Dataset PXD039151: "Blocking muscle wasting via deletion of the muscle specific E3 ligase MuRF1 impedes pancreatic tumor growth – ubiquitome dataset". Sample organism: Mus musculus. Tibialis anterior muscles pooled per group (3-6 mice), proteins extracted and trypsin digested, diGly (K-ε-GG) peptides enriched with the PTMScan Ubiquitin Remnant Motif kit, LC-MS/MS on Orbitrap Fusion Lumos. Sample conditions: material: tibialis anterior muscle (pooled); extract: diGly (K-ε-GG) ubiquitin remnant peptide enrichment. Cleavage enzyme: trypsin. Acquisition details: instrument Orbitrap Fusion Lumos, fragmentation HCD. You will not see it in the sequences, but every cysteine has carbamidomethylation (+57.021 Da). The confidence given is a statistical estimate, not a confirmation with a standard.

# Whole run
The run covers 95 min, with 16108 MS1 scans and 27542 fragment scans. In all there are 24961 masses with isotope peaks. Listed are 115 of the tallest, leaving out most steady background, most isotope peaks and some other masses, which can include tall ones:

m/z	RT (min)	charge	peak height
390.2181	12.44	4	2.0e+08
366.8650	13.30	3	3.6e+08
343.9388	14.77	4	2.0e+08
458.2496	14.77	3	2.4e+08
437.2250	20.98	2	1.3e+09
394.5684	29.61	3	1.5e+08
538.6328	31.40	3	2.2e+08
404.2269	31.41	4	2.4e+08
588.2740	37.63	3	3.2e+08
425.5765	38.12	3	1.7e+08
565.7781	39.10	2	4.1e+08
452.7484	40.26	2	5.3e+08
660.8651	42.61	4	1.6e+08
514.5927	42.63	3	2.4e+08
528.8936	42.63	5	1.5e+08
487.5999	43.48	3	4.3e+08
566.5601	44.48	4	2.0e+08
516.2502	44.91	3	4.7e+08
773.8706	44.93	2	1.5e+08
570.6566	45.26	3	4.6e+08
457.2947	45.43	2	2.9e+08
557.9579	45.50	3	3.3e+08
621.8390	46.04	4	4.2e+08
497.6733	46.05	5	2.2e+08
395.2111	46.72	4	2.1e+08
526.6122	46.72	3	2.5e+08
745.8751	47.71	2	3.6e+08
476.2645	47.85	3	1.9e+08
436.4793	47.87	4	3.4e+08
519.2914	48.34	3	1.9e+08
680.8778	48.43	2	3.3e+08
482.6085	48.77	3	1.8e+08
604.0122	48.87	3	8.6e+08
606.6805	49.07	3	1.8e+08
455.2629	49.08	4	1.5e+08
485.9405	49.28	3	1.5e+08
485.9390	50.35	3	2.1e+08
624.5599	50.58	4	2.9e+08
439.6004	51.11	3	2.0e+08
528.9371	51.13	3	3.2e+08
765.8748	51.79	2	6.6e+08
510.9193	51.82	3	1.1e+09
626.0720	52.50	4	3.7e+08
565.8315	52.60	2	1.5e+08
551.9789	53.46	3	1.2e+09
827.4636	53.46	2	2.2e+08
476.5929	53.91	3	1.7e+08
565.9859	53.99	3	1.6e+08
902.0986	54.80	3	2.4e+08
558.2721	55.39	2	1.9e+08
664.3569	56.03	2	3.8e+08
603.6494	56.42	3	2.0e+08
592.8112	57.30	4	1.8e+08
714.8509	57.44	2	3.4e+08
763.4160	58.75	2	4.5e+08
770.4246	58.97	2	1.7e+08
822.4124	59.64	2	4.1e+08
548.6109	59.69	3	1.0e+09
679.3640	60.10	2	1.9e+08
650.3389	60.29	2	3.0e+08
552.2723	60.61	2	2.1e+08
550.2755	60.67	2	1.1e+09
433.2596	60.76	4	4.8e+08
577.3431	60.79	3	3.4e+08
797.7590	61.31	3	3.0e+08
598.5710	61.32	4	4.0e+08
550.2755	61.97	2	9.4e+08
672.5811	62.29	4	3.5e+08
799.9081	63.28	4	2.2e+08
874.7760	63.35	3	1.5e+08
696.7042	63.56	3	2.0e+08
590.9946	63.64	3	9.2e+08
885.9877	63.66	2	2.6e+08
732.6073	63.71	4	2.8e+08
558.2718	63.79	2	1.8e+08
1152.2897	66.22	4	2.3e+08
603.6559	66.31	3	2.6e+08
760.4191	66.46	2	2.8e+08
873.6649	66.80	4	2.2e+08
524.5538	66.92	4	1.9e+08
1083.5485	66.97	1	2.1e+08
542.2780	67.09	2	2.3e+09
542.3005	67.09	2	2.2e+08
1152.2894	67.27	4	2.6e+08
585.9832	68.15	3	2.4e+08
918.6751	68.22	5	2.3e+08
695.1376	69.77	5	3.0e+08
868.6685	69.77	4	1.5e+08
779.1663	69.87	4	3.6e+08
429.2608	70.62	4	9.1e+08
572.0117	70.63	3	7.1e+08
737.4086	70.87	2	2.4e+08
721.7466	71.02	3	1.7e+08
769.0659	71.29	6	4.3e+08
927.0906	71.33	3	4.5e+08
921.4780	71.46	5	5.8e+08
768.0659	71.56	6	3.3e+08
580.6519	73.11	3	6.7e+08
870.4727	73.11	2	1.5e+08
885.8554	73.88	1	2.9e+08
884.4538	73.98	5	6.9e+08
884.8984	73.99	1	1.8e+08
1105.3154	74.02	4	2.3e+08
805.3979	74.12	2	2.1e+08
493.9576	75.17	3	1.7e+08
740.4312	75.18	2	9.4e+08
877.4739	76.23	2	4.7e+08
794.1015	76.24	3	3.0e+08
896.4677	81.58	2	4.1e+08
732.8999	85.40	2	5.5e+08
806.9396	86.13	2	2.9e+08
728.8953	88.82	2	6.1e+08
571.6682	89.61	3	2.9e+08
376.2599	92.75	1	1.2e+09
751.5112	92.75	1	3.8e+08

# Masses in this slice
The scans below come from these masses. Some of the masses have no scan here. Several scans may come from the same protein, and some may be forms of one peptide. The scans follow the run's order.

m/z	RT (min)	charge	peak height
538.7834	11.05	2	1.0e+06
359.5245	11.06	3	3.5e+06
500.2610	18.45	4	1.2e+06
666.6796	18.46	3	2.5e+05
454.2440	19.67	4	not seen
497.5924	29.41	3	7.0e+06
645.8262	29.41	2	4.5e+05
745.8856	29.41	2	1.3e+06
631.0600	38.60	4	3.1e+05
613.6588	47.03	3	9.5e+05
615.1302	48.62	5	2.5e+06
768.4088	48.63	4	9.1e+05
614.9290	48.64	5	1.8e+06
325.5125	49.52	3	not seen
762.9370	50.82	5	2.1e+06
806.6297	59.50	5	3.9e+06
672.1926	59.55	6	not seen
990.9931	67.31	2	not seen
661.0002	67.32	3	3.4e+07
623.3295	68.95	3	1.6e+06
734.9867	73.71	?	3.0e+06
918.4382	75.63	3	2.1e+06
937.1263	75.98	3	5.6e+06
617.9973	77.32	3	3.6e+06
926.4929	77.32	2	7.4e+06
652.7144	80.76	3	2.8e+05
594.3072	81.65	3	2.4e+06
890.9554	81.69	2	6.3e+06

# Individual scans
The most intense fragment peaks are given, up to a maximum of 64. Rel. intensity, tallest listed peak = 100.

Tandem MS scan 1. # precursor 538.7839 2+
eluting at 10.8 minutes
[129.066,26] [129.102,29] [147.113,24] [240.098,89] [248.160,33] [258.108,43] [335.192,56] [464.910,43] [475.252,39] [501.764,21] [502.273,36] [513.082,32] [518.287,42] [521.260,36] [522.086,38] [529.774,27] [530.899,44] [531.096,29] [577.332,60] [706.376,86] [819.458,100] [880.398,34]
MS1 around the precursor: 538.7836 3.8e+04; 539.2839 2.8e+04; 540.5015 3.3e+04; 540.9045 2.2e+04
Assigned peaks:
m/z 129.102: y1-H2O
m/z 147.113: y1
m/z 240.098: b2-H2O
m/z 248.160: y2
m/z 258.108: b2
m/z 335.192: y3
m/z 529.774: precursor-H2O^2
m/z 577.332: y4
m/z 706.376: y5
m/z 819.458: y6
Sequences that fit:
* EQLEK[+114.0429]STK, 99%
Protein: E3 ubiquitin-protein ligase TRIM63 (Trim63, Q38HM4)

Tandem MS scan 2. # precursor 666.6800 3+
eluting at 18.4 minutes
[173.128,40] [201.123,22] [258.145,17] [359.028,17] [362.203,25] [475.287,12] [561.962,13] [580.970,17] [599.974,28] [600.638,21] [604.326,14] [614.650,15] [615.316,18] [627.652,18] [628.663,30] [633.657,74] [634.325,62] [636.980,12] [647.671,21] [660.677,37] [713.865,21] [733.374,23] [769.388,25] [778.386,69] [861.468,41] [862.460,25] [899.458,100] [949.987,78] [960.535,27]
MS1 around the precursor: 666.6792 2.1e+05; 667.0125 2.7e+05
Assigned peaks:
m/z 173.128: a2
m/z 201.123: b2
m/z 258.145: y2-NH3
m/z 362.203: y3
m/z 475.287: y4
m/z 599.974: y14^3
m/z 604.326: y5
m/z 633.657: y15^3
m/z 660.677: precursor-H2O^3
m/z 713.865: y12^2
m/z 733.374: y6
m/z 769.388: y13-H2O^2
m/z 778.386: y13^2
m/z 861.468: y7
m/z 899.458: y14^2
m/z 949.987: y15^2
m/z 960.535: y8
Sequences that fit:
* VTK[+114.0429]ENSHQVKEELSQK, 99%
Protein: E3 ubiquitin-protein ligase TRIM63 (Trim63, Q38HM4)

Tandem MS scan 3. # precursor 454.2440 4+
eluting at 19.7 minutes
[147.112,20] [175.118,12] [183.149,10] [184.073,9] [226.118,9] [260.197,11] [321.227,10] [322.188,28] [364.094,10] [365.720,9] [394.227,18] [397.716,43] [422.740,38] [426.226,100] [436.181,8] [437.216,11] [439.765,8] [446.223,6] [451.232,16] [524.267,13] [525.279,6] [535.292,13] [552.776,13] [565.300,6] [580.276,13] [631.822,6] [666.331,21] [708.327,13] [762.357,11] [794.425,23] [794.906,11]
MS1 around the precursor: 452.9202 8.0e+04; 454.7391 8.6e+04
Assigned peaks:
m/z 175.118: y1
m/z 226.118: y3^2
m/z 321.227: b3-H2O
m/z 322.188: y2
m/z 451.232: y3
m/z 525.279: int(PGK[+114.0429]Q)
m/z 552.776: y8^2
m/z 565.300: b5-NH3
m/z 580.276: y4
m/z 708.327: y5
m/z 794.906: y12^2
Sequences that fit:
* KPLENKPGK[+114.0429]QEEFR, 95%
Protein: Myomegalin (Pde4dip, Q80YT7)

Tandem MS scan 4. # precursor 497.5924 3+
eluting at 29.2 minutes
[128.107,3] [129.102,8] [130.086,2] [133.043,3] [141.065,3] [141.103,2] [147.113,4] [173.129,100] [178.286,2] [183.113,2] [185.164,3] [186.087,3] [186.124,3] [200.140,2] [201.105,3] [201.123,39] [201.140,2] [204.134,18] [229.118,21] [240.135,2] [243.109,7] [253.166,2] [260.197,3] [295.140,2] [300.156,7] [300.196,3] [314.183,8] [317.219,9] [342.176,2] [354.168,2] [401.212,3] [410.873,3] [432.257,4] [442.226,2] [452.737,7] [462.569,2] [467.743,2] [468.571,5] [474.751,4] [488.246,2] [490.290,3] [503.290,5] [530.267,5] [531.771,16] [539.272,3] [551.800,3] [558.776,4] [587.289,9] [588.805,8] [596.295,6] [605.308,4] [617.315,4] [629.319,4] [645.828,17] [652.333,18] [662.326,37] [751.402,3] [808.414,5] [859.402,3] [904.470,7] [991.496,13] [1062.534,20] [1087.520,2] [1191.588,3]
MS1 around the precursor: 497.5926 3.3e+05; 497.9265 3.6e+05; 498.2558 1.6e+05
Assigned peaks:
m/z 129.102: y1-H2O
m/z 130.086: y1-NH3
m/z 133.043: imm C(cam)
m/z 147.113: y1
m/z 173.129: a2
m/z 183.113: b2-H2O
m/z 186.124: y2-H2O
m/z 201.123: b2
m/z 204.134: y2
m/z 229.118: int(VE)
m/z 300.156: int(VEA)
m/z 300.196: b3
m/z 317.219: y3
m/z 401.212: int(ASK[+114.0429])
m/z 452.737: y7^2
m/z 531.771: y9^2
m/z 587.289: y10-H2O^2
m/z 596.295: y10^2
m/z 605.308: y5
m/z 645.828: y11^2
m/z 662.326: y6
m/z 904.470: y7
m/z 991.496: y8
m/z 1062.534: y9
m/z 1191.588: y10
Sequences that fit:
* SIVEASK[+114.0429]GCQLGK, 99%
Protein: a variant or close relative of E3 ubiquitin-protein ligase TRIM63 (Trim63, Q38HM4)

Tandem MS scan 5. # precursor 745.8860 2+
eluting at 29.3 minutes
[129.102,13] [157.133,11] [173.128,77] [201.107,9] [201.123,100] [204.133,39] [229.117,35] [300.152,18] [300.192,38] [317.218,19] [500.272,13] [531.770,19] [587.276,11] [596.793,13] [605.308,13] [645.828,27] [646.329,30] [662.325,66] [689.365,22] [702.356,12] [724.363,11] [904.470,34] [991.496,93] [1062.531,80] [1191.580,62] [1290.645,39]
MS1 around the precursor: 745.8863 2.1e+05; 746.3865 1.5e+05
The same neutral mass as scan 4, at another charge and at about the same time. The peaks in common include that scan's y5, y6, y7, y8, y9, y9^2, y10 and y11^2.
Assigned peaks:
m/z 129.102: y1-H2O
m/z 173.128: a2
m/z 201.123: b2
m/z 204.133: y2
m/z 229.117: int(VE)
m/z 300.152: int(VEA)
m/z 300.192: b3
m/z 317.218: y3
m/z 500.272: b5
m/z 531.770: y9^2
m/z 605.308: y5
m/z 645.828: y11^2
m/z 646.329: y11^2 isotope
m/z 662.325: y6
m/z 904.470: y7
m/z 991.496: y8
m/z 1062.531: y9
m/z 1191.580: y10
m/z 1290.645: y11
Sequences that fit:
* SIVEASK[+114.0429]GCQLGK, 99%
Protein: a variant or close relative of E3 ubiquitin-protein ligase TRIM63 (Trim63, Q38HM4)

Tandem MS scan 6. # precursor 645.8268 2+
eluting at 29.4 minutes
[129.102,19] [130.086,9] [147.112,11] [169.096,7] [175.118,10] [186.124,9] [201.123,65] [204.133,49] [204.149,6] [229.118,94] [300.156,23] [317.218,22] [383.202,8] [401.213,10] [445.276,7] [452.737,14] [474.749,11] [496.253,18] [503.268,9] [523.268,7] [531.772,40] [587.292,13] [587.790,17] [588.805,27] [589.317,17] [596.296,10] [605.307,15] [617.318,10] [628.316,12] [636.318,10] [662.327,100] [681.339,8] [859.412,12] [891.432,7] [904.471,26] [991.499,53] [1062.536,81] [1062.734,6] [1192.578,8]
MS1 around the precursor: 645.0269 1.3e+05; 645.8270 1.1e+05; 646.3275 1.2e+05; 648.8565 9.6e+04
Compared with scan 4, this peptide measures about 200.12 Da lighter. The two peak together, so the shorter may have broken off the longer in the ion source. Recurring here: that scan's y5, y6, y7, y7^2, y8, y9, y9^2 and y10^2.
Assigned peaks:
m/z 129.102: y1-H2O
m/z 130.086: y1-NH3
m/z 147.112: y1
m/z 186.124: y2-H2O
m/z 201.123: a2
m/z 204.133: y2
m/z 229.118: b2
m/z 300.156: b3
m/z 317.218: y3
m/z 383.202: int(ASK[+114.0429]-H2O)
m/z 401.213: int(ASK[+114.0429])
m/z 445.276: y4
m/z 452.737: y7^2
m/z 496.253: y8^2
m/z 531.772: y9^2
m/z 587.292: y10-H2O^2
m/z 587.790: y10-H2O^2 isotope
m/z 596.296: y10^2
m/z 605.307: y5
m/z 662.327: y6
m/z 904.471: y7
m/z 991.499: y8
m/z 1062.536: y9
Sequences that fit:
* VEASK[+114.0429]GCQLGK, 99%
Protein: E3 ubiquitin-protein ligase TRIM63 (Trim63, Q38HM4)

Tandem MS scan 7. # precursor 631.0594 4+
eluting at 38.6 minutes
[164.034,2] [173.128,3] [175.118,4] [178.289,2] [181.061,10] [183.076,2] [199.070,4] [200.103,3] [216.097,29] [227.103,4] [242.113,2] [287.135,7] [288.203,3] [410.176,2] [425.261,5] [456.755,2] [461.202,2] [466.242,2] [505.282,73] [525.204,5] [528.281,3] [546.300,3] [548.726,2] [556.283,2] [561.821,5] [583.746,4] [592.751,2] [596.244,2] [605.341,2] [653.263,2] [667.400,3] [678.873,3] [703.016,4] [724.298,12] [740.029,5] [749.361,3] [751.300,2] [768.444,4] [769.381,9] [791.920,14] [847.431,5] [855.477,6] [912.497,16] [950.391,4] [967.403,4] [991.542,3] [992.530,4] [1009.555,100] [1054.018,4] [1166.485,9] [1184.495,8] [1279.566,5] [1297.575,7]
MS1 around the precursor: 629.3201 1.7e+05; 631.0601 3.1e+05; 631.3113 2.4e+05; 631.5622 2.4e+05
Assigned peaks:
m/z 175.118: y1
m/z 199.070: b2-NH3
m/z 200.103: int(QA)
m/z 216.097: b2
m/z 227.103: int(PE)
m/z 242.113: int(PGS)
m/z 287.135: b3
m/z 288.203: y2
m/z 410.176: int(SGHQ)
m/z 425.261: y3
m/z 456.755: y7^2
m/z 461.202: int(PEFS)
m/z 505.282: y8^2
m/z 528.281: y13^3
m/z 561.821: y9^2
m/z 605.341: y10^2
m/z 667.400: y4
m/z 678.873: y11^2
m/z 703.016: y18^3
m/z 768.444: y5
m/z 769.381: y20^3
m/z 791.920: y13^2
m/z 847.431: y14-NH3^2
m/z 855.477: y6
m/z 912.497: y7
m/z 991.542: y8-H2O
m/z 992.530: y8-NH3
m/z 1009.555: y8
m/z 1054.018: y18^2
Sequences that fit:
* SQAQDSGHQPEFSLPGSTK[+114.0429]HLR, 99%
Protein: Myomegalin (Pde4dip, Q80YT7)

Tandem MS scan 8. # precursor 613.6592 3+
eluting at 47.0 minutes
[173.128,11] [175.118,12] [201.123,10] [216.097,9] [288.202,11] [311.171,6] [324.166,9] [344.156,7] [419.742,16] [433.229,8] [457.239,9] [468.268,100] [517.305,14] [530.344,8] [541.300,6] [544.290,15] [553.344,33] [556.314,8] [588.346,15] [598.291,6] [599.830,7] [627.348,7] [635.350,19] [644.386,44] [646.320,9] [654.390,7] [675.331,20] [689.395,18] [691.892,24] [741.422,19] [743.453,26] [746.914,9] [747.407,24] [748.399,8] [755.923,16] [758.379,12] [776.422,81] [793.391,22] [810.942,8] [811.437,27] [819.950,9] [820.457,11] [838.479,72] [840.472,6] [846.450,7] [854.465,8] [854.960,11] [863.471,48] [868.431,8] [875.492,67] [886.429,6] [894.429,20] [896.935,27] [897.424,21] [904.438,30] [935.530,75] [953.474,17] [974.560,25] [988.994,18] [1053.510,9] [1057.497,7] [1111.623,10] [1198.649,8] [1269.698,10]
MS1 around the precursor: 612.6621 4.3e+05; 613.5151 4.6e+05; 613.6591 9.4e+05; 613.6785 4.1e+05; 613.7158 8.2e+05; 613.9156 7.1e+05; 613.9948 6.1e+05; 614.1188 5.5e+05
Assigned peaks:
m/z 175.118: y1
m/z 419.742: y8^2
m/z 468.268: y9^2
m/z 544.290: b4
m/z 553.344: y5
m/z 654.390: y6
m/z 675.331: b5
m/z 741.422: y7
m/z 820.457: y8-H2O
m/z 838.479: y8
m/z 886.429: b7-H2O
m/z 904.438: b7
m/z 935.530: y9
Sequences that fit:
* K[+114.0429]VAMMTQPPSTPALPR, 99%
Protein: Ryanodine receptor 1 (Ryr1, E9PZQ0)
Probably mixed in: LSQQIASHVVSTATQLR [z=3] - b2 201.123, y2 288.202, b4 457.239, y4 517.305, y5 588.346, y6 689.395, y7 776.422, y8 875.492, y9 974.560, y10 1111.623, y11 1198.649

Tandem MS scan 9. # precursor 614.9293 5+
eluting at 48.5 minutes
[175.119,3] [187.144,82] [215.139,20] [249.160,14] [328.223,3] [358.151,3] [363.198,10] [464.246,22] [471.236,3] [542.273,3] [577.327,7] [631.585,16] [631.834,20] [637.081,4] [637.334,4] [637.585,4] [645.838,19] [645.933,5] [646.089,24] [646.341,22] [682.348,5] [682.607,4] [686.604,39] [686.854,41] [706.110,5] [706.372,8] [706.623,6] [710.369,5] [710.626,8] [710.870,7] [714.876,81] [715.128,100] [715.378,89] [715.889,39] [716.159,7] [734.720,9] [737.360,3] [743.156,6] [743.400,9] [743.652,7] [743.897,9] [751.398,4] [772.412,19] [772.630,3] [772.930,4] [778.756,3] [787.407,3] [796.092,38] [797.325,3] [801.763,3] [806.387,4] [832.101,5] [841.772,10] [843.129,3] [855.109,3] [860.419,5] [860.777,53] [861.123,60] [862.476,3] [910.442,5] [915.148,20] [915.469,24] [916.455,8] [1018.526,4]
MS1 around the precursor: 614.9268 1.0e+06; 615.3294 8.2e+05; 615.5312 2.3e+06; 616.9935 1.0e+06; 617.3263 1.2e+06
Assigned peaks:
m/z 175.119: y1
m/z 187.144: a2
m/z 215.139: b2
m/z 328.223: b3
m/z 358.151: int(YGH)
m/z 363.198: y3
m/z 464.246: y4
m/z 471.236: int(LYGH)
m/z 577.327: y5
m/z 734.720: y18^3
m/z 737.360: y6
m/z 772.412: y19^3
m/z 778.756: b20^3
m/z 796.092: y20^3
m/z 806.387: y13^2
m/z 832.101: b21^3
m/z 841.772: y21^3
m/z 860.777: y22^3
m/z 910.442: y15^2
m/z 915.148: y23^3
Sequences that fit:
* TLLYGHAILLRHAHSRMYLSCLTTSR, 98%
Protein: Ryanodine receptor 1 (Ryr1, E9PZQ0)

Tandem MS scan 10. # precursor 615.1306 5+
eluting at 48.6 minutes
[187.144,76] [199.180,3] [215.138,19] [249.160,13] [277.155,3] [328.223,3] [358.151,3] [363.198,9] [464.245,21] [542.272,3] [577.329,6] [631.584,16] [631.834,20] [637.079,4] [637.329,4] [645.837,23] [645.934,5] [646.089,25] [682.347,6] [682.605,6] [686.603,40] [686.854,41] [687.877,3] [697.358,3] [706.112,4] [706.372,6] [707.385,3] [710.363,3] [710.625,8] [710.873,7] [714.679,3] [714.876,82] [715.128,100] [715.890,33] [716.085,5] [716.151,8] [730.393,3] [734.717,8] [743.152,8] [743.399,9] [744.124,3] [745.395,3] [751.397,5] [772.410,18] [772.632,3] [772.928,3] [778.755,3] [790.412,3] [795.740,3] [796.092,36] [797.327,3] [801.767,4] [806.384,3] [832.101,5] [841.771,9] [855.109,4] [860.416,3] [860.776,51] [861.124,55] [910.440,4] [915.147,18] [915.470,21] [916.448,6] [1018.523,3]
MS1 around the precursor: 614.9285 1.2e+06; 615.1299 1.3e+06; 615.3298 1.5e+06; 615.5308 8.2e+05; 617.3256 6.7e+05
Assigned peaks:
m/z 187.144: a2
m/z 215.138: b2
m/z 328.223: b3
m/z 358.151: int(YGH)
m/z 363.198: y3
m/z 464.245: y4
m/z 577.329: y5
m/z 734.717: y18^3
m/z 772.410: y19^3
m/z 778.755: b20^3
m/z 796.092: y20^3
m/z 806.384: y13^2
m/z 832.101: b21^3
m/z 841.771: y21^3
m/z 860.776: y22^3
m/z 910.440: y15^2
m/z 915.147: y23^3
Sequences that fit:
* TLLYGHAILLRHAHSRMYLSCLTTSR as its M+1 isotope, 99%
Protein: Ryanodine receptor 1 (Ryr1, E9PZQ0)

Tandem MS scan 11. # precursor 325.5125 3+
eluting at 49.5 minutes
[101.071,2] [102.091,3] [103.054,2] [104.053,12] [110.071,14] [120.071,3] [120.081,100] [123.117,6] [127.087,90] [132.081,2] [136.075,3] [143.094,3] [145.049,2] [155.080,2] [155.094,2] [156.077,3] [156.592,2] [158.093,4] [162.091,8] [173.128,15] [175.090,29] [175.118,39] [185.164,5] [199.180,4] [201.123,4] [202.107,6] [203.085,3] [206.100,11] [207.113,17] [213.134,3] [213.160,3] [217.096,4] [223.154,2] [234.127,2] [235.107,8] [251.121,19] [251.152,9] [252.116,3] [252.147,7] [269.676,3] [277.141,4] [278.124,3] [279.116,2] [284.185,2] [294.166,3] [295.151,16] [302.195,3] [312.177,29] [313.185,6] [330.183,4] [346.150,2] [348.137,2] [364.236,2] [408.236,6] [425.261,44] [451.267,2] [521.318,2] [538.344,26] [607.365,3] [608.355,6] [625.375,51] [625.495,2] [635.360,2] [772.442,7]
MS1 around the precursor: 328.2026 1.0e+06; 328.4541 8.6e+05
Assigned peaks:
m/z 104.053: imm M
m/z 110.071: imm H
m/z 120.081: imm F
m/z 156.592: y2^2
m/z 158.093: y1-NH3
m/z 173.128: int(SL-CO)
m/z 175.090: a2
m/z 175.118: y1
m/z 201.123: int(SL)
m/z 203.085: b2
m/z 207.113: int(FS-CO)
m/z 213.134: y3^2
m/z 217.096: int(FS-H2O)
m/z 235.107: int(FS)
m/z 251.121: int(MF-CO)
m/z 269.676: y4^2
m/z 279.116: int(MF)
m/z 294.166: y2-H2O
m/z 295.151: y2-NH3
m/z 312.177: y2
m/z 364.236: int(LLH)
m/z 408.236: y3-NH3
m/z 425.261: y3
m/z 451.267: int(SLLH)
m/z 521.318: y4-NH3
m/z 538.344: y4
m/z 607.365: y5-H2O
m/z 608.355: y5-NH3
m/z 625.375: y5
m/z 772.442: y6
Sequences that fit:
* AMFSLLHR, 99%
Protein: Ryanodine receptor 1 (Ryr1, E9PZQ0)

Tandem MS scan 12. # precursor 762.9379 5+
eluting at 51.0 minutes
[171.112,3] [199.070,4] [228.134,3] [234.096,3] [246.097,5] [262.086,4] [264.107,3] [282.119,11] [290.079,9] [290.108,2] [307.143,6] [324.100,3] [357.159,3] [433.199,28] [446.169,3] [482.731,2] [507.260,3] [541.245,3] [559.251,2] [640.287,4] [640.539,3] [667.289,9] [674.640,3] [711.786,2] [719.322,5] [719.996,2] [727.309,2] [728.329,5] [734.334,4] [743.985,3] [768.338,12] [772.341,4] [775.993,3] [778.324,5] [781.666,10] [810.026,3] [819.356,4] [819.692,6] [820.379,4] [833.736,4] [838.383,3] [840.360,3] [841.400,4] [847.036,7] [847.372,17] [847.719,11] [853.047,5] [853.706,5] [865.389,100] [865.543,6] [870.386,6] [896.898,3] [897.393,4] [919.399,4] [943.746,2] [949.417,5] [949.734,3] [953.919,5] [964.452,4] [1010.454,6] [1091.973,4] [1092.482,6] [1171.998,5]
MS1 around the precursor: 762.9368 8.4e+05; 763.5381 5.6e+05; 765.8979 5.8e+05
Assigned peaks:
m/z 228.134: int(IN)
m/z 262.086: int(TC)
m/z 264.107: b3-H2O
m/z 282.119: b3
m/z 290.079: int(CE)
m/z 307.143: y2
m/z 324.100: int(YC)
m/z 433.199: y7^2
m/z 446.169: int(PTCS)
m/z 482.731: y8^2
m/z 507.260: y4
m/z 559.251: int(PTCSL)
m/z 667.289: y5
m/z 711.786: b11^2
m/z 728.329: b17^3
m/z 734.334: y12^2
m/z 768.338: y6
m/z 781.666: b18^3
m/z 819.356: b19^3
m/z 819.692: b19^3 isotope
m/z 840.360: b13^2
m/z 847.372: y7-H2O
m/z 853.047: b20^3
m/z 865.389: y7
m/z 896.898: b14^2
m/z 897.393: b14^2 isotope
m/z 949.417: b22^3
m/z 953.919: b15^2
m/z 964.452: y8
m/z 1010.454: b16^2
m/z 1091.973: b17^2
m/z 1092.482: b17^2 isotope
m/z 1171.998: b18^2
Sequences that fit:
* GSHPMCK[+114.0429]EHEDEKINIYCLTCEVPTCSLCK as its M+1 isotope, 65%
* GSHPMCKEHEDEK[+114.0429]INIYCLTCEVPTCSLCK as its M+1 isotope, 35%
Protein: E3 ubiquitin-protein ligase TRIM63 (Trim63, Q38HM4)

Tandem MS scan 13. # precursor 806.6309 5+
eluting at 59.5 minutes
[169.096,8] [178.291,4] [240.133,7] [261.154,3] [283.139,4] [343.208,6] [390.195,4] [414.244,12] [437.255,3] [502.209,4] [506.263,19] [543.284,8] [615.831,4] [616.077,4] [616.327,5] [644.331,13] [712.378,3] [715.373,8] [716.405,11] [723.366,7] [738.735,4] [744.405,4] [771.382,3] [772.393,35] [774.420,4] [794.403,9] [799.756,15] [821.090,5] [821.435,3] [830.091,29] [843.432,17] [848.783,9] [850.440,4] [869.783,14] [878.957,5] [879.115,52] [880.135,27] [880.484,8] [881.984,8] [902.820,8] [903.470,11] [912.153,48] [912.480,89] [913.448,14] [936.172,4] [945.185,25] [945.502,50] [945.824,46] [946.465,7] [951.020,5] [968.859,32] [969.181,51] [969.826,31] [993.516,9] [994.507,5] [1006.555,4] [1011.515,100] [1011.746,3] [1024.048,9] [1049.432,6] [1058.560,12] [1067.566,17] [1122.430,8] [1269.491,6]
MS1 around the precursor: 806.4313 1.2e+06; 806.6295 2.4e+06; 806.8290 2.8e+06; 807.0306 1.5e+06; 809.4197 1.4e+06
Assigned peaks:
m/z 169.096: int(PA)
m/z 240.133: int(PAA)
m/z 343.208: y3
m/z 414.244: y4
m/z 437.255: b9^2
m/z 502.209: int(PPCF)
m/z 506.263: y11^2
m/z 543.284: y5
m/z 644.331: y6
m/z 715.373: y7
m/z 716.405: b14^2
m/z 744.405: b21^3
m/z 772.393: y8
m/z 830.091: b23^3
m/z 843.432: y9
m/z 879.115: b24^3
m/z 881.984: b17^2
m/z 912.153: b25^3
m/z 912.480: b25^3 isotope
m/z 968.859: b27^3
m/z 993.516: y11-H2O
m/z 994.507: y11-NH3
m/z 1006.555: b28^3
m/z 1011.515: y11
m/z 1024.048: b19^2
m/z 1058.560: b11-NH3
m/z 1067.566: b20^2
Sequences that fit:
* RHGLPGVGVTTSLRPPHHFSPPCFVVALPAAGATEAPAR as its M+1 isotope, 90%
Protein: Ryanodine receptor 1 (Ryr1, E9PZQ0)

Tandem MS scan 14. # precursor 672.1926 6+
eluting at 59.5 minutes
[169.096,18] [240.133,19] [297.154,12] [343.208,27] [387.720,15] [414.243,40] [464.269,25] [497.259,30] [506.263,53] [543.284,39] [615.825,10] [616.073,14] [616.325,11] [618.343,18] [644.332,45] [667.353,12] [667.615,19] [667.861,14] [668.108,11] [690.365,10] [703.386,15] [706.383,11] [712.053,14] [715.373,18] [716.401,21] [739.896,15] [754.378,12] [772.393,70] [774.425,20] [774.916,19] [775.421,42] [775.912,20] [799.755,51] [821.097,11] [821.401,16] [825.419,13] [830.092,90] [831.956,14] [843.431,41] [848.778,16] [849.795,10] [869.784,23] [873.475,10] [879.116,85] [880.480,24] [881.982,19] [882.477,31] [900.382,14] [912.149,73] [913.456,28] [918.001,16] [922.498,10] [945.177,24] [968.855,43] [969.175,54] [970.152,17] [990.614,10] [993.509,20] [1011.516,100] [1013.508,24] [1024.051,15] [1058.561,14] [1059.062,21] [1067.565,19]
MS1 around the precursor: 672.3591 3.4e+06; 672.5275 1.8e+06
Assigned peaks:
m/z 169.096: int(PA)
m/z 240.133: int(PAA)
m/z 297.154: int(PAAG)
m/z 343.208: y3
m/z 387.720: b8^2
m/z 414.243: y4
m/z 464.269: b4
m/z 497.259: y11-H2O^2
m/z 506.263: y11^2
m/z 543.284: y5
m/z 618.343: b6
m/z 644.332: y6
m/z 712.053: b20^3
m/z 715.373: y7
m/z 716.401: b14^2
m/z 754.378: y8-H2O
m/z 772.393: y8
m/z 774.425: b8
m/z 825.419: y9-H2O
m/z 830.092: b23^3
m/z 843.431: y9
m/z 873.475: b17-NH3^2
m/z 879.116: b24^3
m/z 881.982: b17^2
m/z 882.477: b17^2 isotope
m/z 912.149: b25^3
m/z 945.177: b26^3
m/z 968.855: b27^3
m/z 993.509: y11-H2O
m/z 1011.516: y11
m/z 1024.051: b19^2
m/z 1058.561: b11-NH3
m/z 1059.062: b20-NH3^2
m/z 1067.565: b20^2
Sequences that fit:
* RHGLPGVGVTTSLRPPHHFSPPCFVVALPAAGATEAPAR, 99%
Protein: Ryanodine receptor 1 (Ryr1, E9PZQ0)

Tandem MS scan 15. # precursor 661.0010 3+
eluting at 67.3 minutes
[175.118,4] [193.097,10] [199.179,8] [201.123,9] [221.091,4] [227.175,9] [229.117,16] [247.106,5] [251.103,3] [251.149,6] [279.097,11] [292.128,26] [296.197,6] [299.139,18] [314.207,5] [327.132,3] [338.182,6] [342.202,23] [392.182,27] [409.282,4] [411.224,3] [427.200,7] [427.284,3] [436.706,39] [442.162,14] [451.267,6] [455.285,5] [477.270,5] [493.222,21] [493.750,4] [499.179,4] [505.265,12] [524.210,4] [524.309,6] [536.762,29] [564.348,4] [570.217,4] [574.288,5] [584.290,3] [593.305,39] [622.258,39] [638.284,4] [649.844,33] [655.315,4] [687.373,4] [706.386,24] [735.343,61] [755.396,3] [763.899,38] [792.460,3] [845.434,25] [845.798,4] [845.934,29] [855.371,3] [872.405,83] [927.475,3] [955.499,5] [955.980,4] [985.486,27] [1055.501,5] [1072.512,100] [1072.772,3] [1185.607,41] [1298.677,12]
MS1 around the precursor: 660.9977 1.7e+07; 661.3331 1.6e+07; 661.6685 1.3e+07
Assigned peaks:
m/z 175.118: y1
m/z 193.097: int(GY-CO)
m/z 199.179: int(LL-CO)
m/z 201.123: int(IS)
m/z 221.091: int(GY)
m/z 227.175: int(LL)
m/z 229.117: int(DL)
m/z 251.103: int(YD-CO)
m/z 251.149: int(IH)
m/z 279.097: int(YD)
m/z 292.128: b3
m/z 296.197: int(LIS-H2O)
m/z 299.139: int(YY-CO)
m/z 314.207: int(LIS)
m/z 327.132: int(YY)
m/z 338.182: int(SIH)
m/z 342.202: int(DLL)
m/z 392.182: int(YDL)
m/z 436.706: y7^2
m/z 442.162: int(YYD)
m/z 451.267: int(ISIH)
m/z 455.285: int(DLLI)
m/z 493.222: y4
m/z 499.179: int(GYYD)
m/z 505.265: int(YDLL)
m/z 536.762: y9^2
m/z 570.217: b5
m/z 593.305: y10^2
m/z 622.258: y5
m/z 649.844: y11^2
m/z 655.315: precursor-NH3^3
m/z 706.386: y12^2
m/z 735.343: y6
m/z 763.899: y13^2
m/z 845.434: y14^2
m/z 845.934: y14^2 isotope
m/z 855.371: y7-NH3
m/z 872.405: y7
m/z 985.486: y8
m/z 1072.512: y9
m/z 1185.607: y10
m/z 1298.677: y11
Sequences that fit:
* AGYYDLLISIHLESACR, 99%
Protein: Ryanodine receptor 1 (Ryr1, E9PZQ0)

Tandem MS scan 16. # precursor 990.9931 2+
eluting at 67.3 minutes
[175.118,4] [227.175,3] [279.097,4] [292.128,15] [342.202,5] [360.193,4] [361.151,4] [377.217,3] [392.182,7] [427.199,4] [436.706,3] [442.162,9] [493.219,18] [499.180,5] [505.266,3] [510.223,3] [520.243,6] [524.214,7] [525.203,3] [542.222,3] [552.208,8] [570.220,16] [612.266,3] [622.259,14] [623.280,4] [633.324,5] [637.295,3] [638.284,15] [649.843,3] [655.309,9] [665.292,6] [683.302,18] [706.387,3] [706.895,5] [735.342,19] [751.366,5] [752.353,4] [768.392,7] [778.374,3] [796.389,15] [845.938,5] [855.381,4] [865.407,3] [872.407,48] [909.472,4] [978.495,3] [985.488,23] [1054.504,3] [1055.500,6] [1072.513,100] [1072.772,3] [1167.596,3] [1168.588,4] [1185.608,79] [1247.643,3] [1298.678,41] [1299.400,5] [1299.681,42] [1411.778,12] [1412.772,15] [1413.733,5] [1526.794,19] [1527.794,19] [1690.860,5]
Same neutral mass as scan 15, in a different charge state and at about the same time. Recurring here: that scan's y6, y7, y8, y9, y10, y11, y11^2 and y12^2.
Assigned peaks:
m/z 175.118: y1
m/z 227.175: int(LL)
m/z 279.097: int(YD)
m/z 292.128: b3
m/z 342.202: int(DLL)
m/z 392.182: int(YDL)
m/z 442.162: int(YYD)
m/z 493.219: y4
m/z 499.180: int(GYYD)
m/z 505.266: int(YDLL)
m/z 542.222: a5
m/z 552.208: b5-H2O
m/z 570.220: b5
m/z 622.259: y5
m/z 649.843: y11^2
m/z 655.309: a6
m/z 665.292: b6-H2O
m/z 683.302: b6
m/z 706.387: y12^2
m/z 706.895: y12^2 isotope
m/z 735.342: y6
m/z 768.392: a7
m/z 778.374: b7-H2O
m/z 796.389: b7
m/z 855.381: y7-NH3
m/z 872.407: y7
m/z 909.472: b8
m/z 978.495: b9-H2O
m/z 985.488: y8
m/z 1054.504: y9-H2O
m/z 1055.500: y9-NH3
m/z 1072.513: y9
m/z 1167.596: y10-H2O
m/z 1168.588: y10-NH3
m/z 1185.608: y10
m/z 1298.678: y11
m/z 1299.681: y11 isotope
m/z 1411.778: y12
m/z 1412.772: y12 isotope
m/z 1526.794: y13
m/z 1527.794: y13 isotope
Sequences that fit:
* AGYYDLLISIHLESACR, 99%
Protein: Ryanodine receptor 1 (Ryr1, E9PZQ0)

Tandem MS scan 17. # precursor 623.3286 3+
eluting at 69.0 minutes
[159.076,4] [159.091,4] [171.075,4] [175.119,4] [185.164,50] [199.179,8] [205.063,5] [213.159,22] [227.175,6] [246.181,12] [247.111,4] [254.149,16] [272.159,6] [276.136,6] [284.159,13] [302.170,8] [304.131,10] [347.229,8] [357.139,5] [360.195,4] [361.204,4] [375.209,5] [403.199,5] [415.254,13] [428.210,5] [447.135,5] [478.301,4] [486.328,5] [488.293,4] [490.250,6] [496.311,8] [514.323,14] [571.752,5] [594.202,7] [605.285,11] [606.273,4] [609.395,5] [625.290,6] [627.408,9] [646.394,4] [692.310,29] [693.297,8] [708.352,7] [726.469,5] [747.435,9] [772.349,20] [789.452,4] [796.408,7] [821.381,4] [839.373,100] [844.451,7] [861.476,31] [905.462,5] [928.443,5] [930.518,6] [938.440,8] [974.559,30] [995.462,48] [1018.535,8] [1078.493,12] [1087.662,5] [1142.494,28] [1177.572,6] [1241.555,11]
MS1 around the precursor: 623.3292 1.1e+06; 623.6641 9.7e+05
Assigned peaks:
m/z 185.164: a2
m/z 199.179: int(LL-CO)
m/z 205.063: int(M[+15.9949]G)
m/z 213.159: b2
m/z 227.175: int(LL)
m/z 246.181: y2
m/z 247.111: int(VM[+15.9949])
m/z 284.159: int(STL-H2O)
m/z 302.170: int(STL)
m/z 304.131: int(VM[+15.9949]G)
m/z 360.195: int(LVM[+15.9949])
m/z 361.204: y3
m/z 403.199: int(VM[+15.9949]GV)
m/z 415.254: int(STLL)
m/z 447.135: int(SDED)
m/z 486.328: a5
m/z 490.250: y4
m/z 496.311: b5-H2O
m/z 514.323: b5
m/z 571.752: y10^2
m/z 605.285: y5
m/z 609.395: b6-H2O
m/z 627.408: b6
m/z 692.310: y6
m/z 726.469: b7
m/z 821.381: y7-H2O
m/z 839.373: y7
m/z 930.518: b9
m/z 938.440: y8
m/z 995.462: y9
m/z 1078.493: y10-CH4SO
m/z 1142.494: y10
m/z 1177.572: y11-CH4SO
m/z 1241.555: y11
Sequences that fit:
* LVSTLLVM[+15.9949]GVFSDEDVK, 99%
Protein: Ryanodine receptor 1 (Ryr1, E9PZQ0)

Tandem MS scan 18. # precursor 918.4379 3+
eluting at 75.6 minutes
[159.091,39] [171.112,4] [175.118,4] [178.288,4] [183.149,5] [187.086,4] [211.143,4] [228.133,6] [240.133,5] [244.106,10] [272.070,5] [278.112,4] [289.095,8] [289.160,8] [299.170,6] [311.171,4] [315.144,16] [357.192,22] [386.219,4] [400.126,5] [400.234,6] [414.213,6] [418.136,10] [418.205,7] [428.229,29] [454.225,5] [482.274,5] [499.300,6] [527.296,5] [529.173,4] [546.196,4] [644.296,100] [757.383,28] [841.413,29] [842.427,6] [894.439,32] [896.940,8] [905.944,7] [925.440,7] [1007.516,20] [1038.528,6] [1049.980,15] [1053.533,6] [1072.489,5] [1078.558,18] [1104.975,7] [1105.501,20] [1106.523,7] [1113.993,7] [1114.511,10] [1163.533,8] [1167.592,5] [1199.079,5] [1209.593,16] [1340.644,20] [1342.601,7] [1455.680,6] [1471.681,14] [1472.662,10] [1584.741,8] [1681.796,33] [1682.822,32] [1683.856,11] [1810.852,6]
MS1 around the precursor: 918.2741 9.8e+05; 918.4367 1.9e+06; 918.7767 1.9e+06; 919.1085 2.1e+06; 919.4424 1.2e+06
Assigned peaks:
m/z 159.091: imm W
m/z 171.112: b2
m/z 175.118: y1
m/z 183.149: int(PL-CO)
m/z 211.143: int(PL)
m/z 228.133: int(VQ)
m/z 244.106: int(GW)
m/z 289.095: int(QC)
m/z 289.160: y2
m/z 299.170: int(AVQ)
m/z 315.144: int(GWA)
m/z 357.192: b3
m/z 400.126: int(CQE-H2O)
m/z 400.234: a4
m/z 414.213: int(GWAV)
m/z 418.136: int(CQE)
m/z 418.205: y3
m/z 428.229: b4
m/z 499.300: a5
m/z 527.296: b5
m/z 546.196: int(QCQE)
m/z 644.296: y5
m/z 757.383: y6
m/z 841.413: y14^2
m/z 894.439: y7
m/z 896.940: y15-H2O^2
m/z 905.944: y15^2
m/z 925.440: b8-H2O
m/z 1007.516: y8
m/z 1049.980: y17^2
m/z 1072.489: b9
m/z 1078.558: y9
m/z 1105.501: y18-NH3^2
m/z 1113.993: y18^2
m/z 1163.533: y19^2
m/z 1199.079: y20^2
m/z 1209.593: y10
m/z 1340.644: y11
m/z 1471.681: y12
m/z 1584.741: y13
m/z 1681.796: y14
m/z 1810.852: y15
Sequences that fit:
* LGWAVQCQEPLMMMALHIPEENR, 99%
Protein: Ryanodine receptor 1 (Ryr1, E9PZQ0)

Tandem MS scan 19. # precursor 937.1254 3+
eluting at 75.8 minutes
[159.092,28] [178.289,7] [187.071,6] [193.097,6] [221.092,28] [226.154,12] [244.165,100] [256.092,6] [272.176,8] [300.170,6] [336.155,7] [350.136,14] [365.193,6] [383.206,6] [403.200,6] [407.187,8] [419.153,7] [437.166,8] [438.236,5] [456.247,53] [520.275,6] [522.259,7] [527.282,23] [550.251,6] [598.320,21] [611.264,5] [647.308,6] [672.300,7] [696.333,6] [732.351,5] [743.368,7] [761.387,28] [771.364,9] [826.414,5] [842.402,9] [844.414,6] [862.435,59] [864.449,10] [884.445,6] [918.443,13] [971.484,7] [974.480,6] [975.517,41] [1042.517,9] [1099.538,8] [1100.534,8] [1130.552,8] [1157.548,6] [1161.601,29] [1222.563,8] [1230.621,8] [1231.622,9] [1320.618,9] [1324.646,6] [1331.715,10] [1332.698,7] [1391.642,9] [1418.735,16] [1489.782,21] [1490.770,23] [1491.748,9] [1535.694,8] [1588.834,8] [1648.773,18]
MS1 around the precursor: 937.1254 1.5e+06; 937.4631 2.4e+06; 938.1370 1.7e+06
Assigned peaks:
m/z 159.092: imm W
m/z 187.071: int(GE)
m/z 193.097: a2
m/z 221.092: b2
m/z 226.154: y2-H2O
m/z 244.165: y2
m/z 272.176: int(LW-CO)
m/z 300.170: int(LW)
m/z 336.155: int(TYA)
m/z 350.136: b3
m/z 365.193: int(VQH)
m/z 403.200: int(YAAP)
m/z 419.153: b4-H2O
m/z 437.166: b4
m/z 438.236: y4-H2O
m/z 456.247: y4
m/z 522.259: a5
m/z 527.282: y5
m/z 550.251: b5
m/z 598.320: y6
m/z 611.264: b10^2
m/z 696.333: b12^2
m/z 743.368: y7-H2O
m/z 761.387: y7
m/z 844.414: y8-H2O
m/z 862.435: y8
m/z 974.480: b17^2
m/z 975.517: y9
m/z 1130.552: y20^2
m/z 1161.601: y10
m/z 1230.621: y22^2
m/z 1320.618: b11
m/z 1331.715: y12
m/z 1391.642: b12
m/z 1418.735: y13
m/z 1489.782: y14
m/z 1535.694: b14
m/z 1588.834: y15
m/z 1648.773: b15
Sequences that fit:
* YGESLCFVQHVASGLWLTYAAPDPK, 99%
Protein: Ryanodine receptor 1 (Ryr1, E9PZQ0)

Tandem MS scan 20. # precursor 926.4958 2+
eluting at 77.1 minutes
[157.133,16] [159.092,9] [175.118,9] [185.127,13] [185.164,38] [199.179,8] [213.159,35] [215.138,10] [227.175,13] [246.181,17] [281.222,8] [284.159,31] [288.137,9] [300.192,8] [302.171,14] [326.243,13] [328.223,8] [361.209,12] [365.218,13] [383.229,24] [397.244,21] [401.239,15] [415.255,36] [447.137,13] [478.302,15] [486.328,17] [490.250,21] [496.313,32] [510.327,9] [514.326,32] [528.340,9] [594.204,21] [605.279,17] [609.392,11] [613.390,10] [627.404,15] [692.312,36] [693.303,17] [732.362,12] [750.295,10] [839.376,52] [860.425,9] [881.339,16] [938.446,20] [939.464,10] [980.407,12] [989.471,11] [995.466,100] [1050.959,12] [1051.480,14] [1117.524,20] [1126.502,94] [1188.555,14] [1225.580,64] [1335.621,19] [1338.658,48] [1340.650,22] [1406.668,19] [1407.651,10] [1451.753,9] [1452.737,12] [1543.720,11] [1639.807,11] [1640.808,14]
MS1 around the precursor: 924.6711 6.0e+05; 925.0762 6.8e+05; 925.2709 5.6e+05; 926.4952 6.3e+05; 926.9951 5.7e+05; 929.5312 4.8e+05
Relative to scan 17, this peptide measures about 15.99 Da lighter. The peaks in common include scan 17's y2, y3, y4, y5, y6, y7, y8 and y9. Shifted by that mass: scan 17's y10 to 1126.502, y11 to 1225.580.
Assigned peaks:
m/z 185.164: a2
m/z 199.179: int(LL-CO)
m/z 213.159: b2
m/z 215.138: int(TL)
m/z 227.175: int(LL)
m/z 246.181: y2
m/z 284.159: int(STL-H2O)
m/z 288.137: int(VMG)
m/z 300.192: b3
m/z 302.171: int(STL)
m/z 326.243: int(LLV)
m/z 328.223: int(TLL)
m/z 361.209: y3
m/z 383.229: b4-H2O
m/z 401.239: b4
m/z 415.255: int(STLL)
m/z 447.137: int(SDED)
m/z 486.328: a5
m/z 490.250: y4
m/z 496.313: b5-H2O
m/z 514.326: b5
m/z 605.279: y5
m/z 609.392: b6-H2O
m/z 627.404: b6
m/z 692.312: y6
m/z 839.376: y7
m/z 938.446: y8
m/z 995.466: y9
m/z 1126.502: y10
m/z 1225.580: y11
m/z 1338.658: y12
m/z 1451.753: y13
m/z 1639.807: y15
m/z 1640.808: y15 isotope
Sequences that fit:
* LVSTLLVMGVFSDEDVK, 99%
Protein: Ryanodine receptor 1 (Ryr1, E9PZQ0)

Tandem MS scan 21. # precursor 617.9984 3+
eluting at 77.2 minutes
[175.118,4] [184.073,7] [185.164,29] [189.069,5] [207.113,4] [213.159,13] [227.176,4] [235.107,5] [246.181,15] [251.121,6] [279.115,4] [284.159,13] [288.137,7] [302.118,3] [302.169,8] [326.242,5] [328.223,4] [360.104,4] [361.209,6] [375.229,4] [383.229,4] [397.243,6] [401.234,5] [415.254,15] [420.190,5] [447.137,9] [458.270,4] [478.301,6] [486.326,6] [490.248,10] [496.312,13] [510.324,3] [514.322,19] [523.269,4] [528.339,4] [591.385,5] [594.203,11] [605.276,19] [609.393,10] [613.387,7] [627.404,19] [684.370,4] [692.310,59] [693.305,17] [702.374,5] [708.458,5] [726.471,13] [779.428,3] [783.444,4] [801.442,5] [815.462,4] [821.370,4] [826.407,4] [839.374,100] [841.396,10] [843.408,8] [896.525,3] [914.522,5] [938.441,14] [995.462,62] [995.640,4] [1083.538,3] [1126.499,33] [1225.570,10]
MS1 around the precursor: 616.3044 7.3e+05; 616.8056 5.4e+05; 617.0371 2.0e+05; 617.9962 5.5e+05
The same neutral mass as scan 20, at another charge and at about the same time. The peaks in common include scan 20's y4, y5, y6, y7, y8, y9, y10 and y11.
Assigned peaks:
m/z 185.164: a2
m/z 189.069: int(MG)
m/z 207.113: int(FS-CO)
m/z 213.159: b2
m/z 227.176: int(LL)
m/z 235.107: int(FS)
m/z 246.181: y2
m/z 284.159: int(STL-H2O)
m/z 288.137: int(VMG)
m/z 302.169: int(STL)
m/z 326.242: int(LLV)
m/z 328.223: int(TLL)
m/z 360.104: int(DED)
m/z 361.209: y3
m/z 383.229: b4-H2O
m/z 401.234: b4
m/z 415.254: int(STLL)
m/z 420.190: y7^2
m/z 447.137: int(SDED)
m/z 486.326: a5
m/z 490.248: y4
m/z 496.312: b5-H2O
m/z 514.322: b5
m/z 605.276: y5
m/z 609.393: b6-H2O
m/z 627.404: b6
m/z 692.310: y6
m/z 708.458: b7-H2O
m/z 726.471: b7
m/z 821.370: y7-H2O
m/z 839.374: y7
m/z 896.525: b9-H2O
m/z 938.441: y8
m/z 995.462: y9
m/z 1126.499: y10
m/z 1225.570: y11
Sequences that fit:
* LVSTLLVMGVFSDEDVK, 99%
Protein: Ryanodine receptor 1 (Ryr1, E9PZQ0)

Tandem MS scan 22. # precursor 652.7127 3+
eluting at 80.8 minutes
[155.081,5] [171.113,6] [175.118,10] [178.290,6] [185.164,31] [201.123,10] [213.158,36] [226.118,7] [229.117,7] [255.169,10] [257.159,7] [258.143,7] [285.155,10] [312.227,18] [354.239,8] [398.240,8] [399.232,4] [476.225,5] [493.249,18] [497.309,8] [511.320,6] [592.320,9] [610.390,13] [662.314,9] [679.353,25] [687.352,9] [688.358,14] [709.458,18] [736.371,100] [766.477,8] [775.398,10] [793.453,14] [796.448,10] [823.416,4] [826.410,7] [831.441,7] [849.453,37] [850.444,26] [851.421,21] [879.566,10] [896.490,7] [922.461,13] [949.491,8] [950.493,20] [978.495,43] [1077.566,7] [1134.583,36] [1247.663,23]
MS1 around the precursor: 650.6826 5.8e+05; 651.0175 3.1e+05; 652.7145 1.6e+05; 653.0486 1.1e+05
Assigned peaks:
m/z 171.113: int(IG)
m/z 175.118: y1
m/z 185.164: a2
m/z 201.123: int(VE-CO)
m/z 213.158: b2
m/z 229.117: int(VE)
m/z 258.143: int(LGS)
m/z 285.155: int(GAGV)
m/z 312.227: b3
m/z 476.225: y3-NH3
m/z 493.249: y3
m/z 592.320: y4
m/z 610.390: b7
m/z 679.353: y5
m/z 709.458: b8
m/z 736.371: y6
m/z 831.441: y7-H2O
m/z 849.453: y7
m/z 879.566: b10
m/z 978.495: y8
m/z 1077.566: y9
m/z 1134.583: y10
m/z 1247.663: y11
Sequences that fit:
* LVVIGAGVIGVELGSVW[+3.9949]QR, 85%
Protein: Dihydrolipoyl dehydrogenase, mitochondrial (Dld, O08749)

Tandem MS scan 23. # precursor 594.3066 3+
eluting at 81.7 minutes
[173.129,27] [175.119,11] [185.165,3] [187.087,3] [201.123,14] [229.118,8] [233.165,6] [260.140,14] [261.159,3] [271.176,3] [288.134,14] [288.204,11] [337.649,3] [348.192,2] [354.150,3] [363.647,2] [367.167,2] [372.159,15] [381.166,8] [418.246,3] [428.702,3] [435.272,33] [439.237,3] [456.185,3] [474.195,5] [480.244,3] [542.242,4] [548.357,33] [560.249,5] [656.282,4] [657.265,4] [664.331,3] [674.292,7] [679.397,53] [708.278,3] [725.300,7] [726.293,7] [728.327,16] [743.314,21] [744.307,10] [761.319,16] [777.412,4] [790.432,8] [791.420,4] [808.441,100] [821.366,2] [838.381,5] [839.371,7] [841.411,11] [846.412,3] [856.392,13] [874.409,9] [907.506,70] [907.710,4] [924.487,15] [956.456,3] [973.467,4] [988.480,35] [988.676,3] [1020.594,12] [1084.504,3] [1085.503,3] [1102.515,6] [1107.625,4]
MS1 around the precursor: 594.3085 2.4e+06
Assigned peaks:
m/z 173.129: int(SL-CO)
m/z 175.119: y1
m/z 201.123: int(SL)
m/z 229.118: int(VE)
m/z 233.165: int(LF-CO)
m/z 260.140: a2
m/z 261.159: int(LF)
m/z 271.176: y2-NH3
m/z 288.134: b2
m/z 288.204: y2
m/z 418.246: y3-NH3
m/z 435.272: y3
m/z 542.242: b5-H2O
m/z 548.357: y4
m/z 560.249: b5
m/z 656.282: b6-H2O
m/z 657.265: b6-NH3
m/z 674.292: b6
m/z 679.397: y5
m/z 743.314: b7-H2O
m/z 761.319: b7
m/z 790.432: y6-H2O
m/z 791.420: y6-NH3
m/z 808.441: y6
m/z 846.412: a8
m/z 856.392: b8-H2O
m/z 874.409: b8
m/z 907.506: y7
m/z 956.456: b9-NH3
m/z 973.467: b9
m/z 1020.594: y8
m/z 1084.504: b10-H2O
m/z 1085.503: b10-NH3
m/z 1102.515: b10
m/z 1107.625: y9
Sequences that fit:
* TWGSQNSLVEMLFLR, 99%
Protein: Ryanodine receptor 1 (Ryr1, E9PZQ0)

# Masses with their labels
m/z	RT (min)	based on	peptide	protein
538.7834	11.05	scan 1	EQLEK[+114.0429]STK	Trim63
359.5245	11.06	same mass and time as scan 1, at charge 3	EQLEK[+114.0429]STK	Trim63
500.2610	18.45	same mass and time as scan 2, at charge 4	VTK[+114.0429]ENSHQVKEELSQK	Trim63
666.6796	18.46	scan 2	VTK[+114.0429]ENSHQVKEELSQK	Trim63
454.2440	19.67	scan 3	KPLENKPGK[+114.0429]QEEFR	Pde4dip
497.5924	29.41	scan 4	SIVEASK[+114.0429]GCQLGK	a variant or close relative of Trim63
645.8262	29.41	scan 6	VEASK[+114.0429]GCQLGK	Trim63
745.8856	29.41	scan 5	SIVEASK[+114.0429]GCQLGK	a variant or close relative of Trim63
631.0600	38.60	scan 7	SQAQDSGHQPEFSLPGSTK[+114.0429]HLR	Pde4dip
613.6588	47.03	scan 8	K[+114.0429]VAMMTQPPSTPALPR	Ryr1
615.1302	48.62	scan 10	TLLYGHAILLRHAHSRMYLSCLTTSR as its M+1 isotope	Ryr1
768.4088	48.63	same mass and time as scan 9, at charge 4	TLLYGHAILLRHAHSRMYLSCLTTSR	Ryr1
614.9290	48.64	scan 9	TLLYGHAILLRHAHSRMYLSCLTTSR	Ryr1
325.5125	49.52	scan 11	AMFSLLHR	Ryr1
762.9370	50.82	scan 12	GSHPMCK[+114.0429]EHEDEKINIYCLTCEVPTCSLCK as its M+1 isotope (site uncertain)	Trim63
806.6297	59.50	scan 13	RHGLPGVGVTTSLRPPHHFSPPCFVVALPAAGATEAPAR as its M+1 isotope	Ryr1
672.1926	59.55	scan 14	RHGLPGVGVTTSLRPPHHFSPPCFVVALPAAGATEAPAR	Ryr1
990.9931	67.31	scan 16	AGYYDLLISIHLESACR	Ryr1
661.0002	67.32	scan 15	AGYYDLLISIHLESACR	Ryr1
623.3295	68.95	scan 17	LVSTLLVM[+15.9949]GVFSDEDVK	Ryr1
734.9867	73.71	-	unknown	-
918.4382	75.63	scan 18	LGWAVQCQEPLMMMALHIPEENR	Ryr1
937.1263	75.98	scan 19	YGESLCFVQHVASGLWLTYAAPDPK	Ryr1
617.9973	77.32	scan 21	LVSTLLVMGVFSDEDVK	Ryr1
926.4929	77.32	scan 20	LVSTLLVMGVFSDEDVK	Ryr1
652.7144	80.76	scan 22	LVVIGAGVIGVELGSVW[+3.9949]QR	Dld
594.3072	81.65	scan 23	TWGSQNSLVEMLFLR	Ryr1
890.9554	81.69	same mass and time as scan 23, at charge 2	TWGSQNSLVEMLFLR	Ryr1

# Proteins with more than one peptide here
- Scans 1, 2, 4, 5, 6 and 12: 5 peptides of E3 ubiquitin-protein ligase TRIM63 (Trim63, Q38HM4) or of its close relatives.
- Scans 3 and 7: 2 peptides of Myomegalin (Pde4dip, Q80YT7). These scans cover residues 1143-1164 and 1276-1289 of its 2224 residues.
- Scans 8, 9, 10, 11, 13, 14, 15, 16, 17, 18, 19, 20, 21 and 23: 9 peptides of Ryanodine receptor 1 (Ryr1, E9PZQ0). These scans cover residues 101-126, 342-366, 1277-1291, 1396-1411, 1625-1647, 1710-1726, 1761-1799, 1846-1862 and 2120-2127 of its 5035 residues.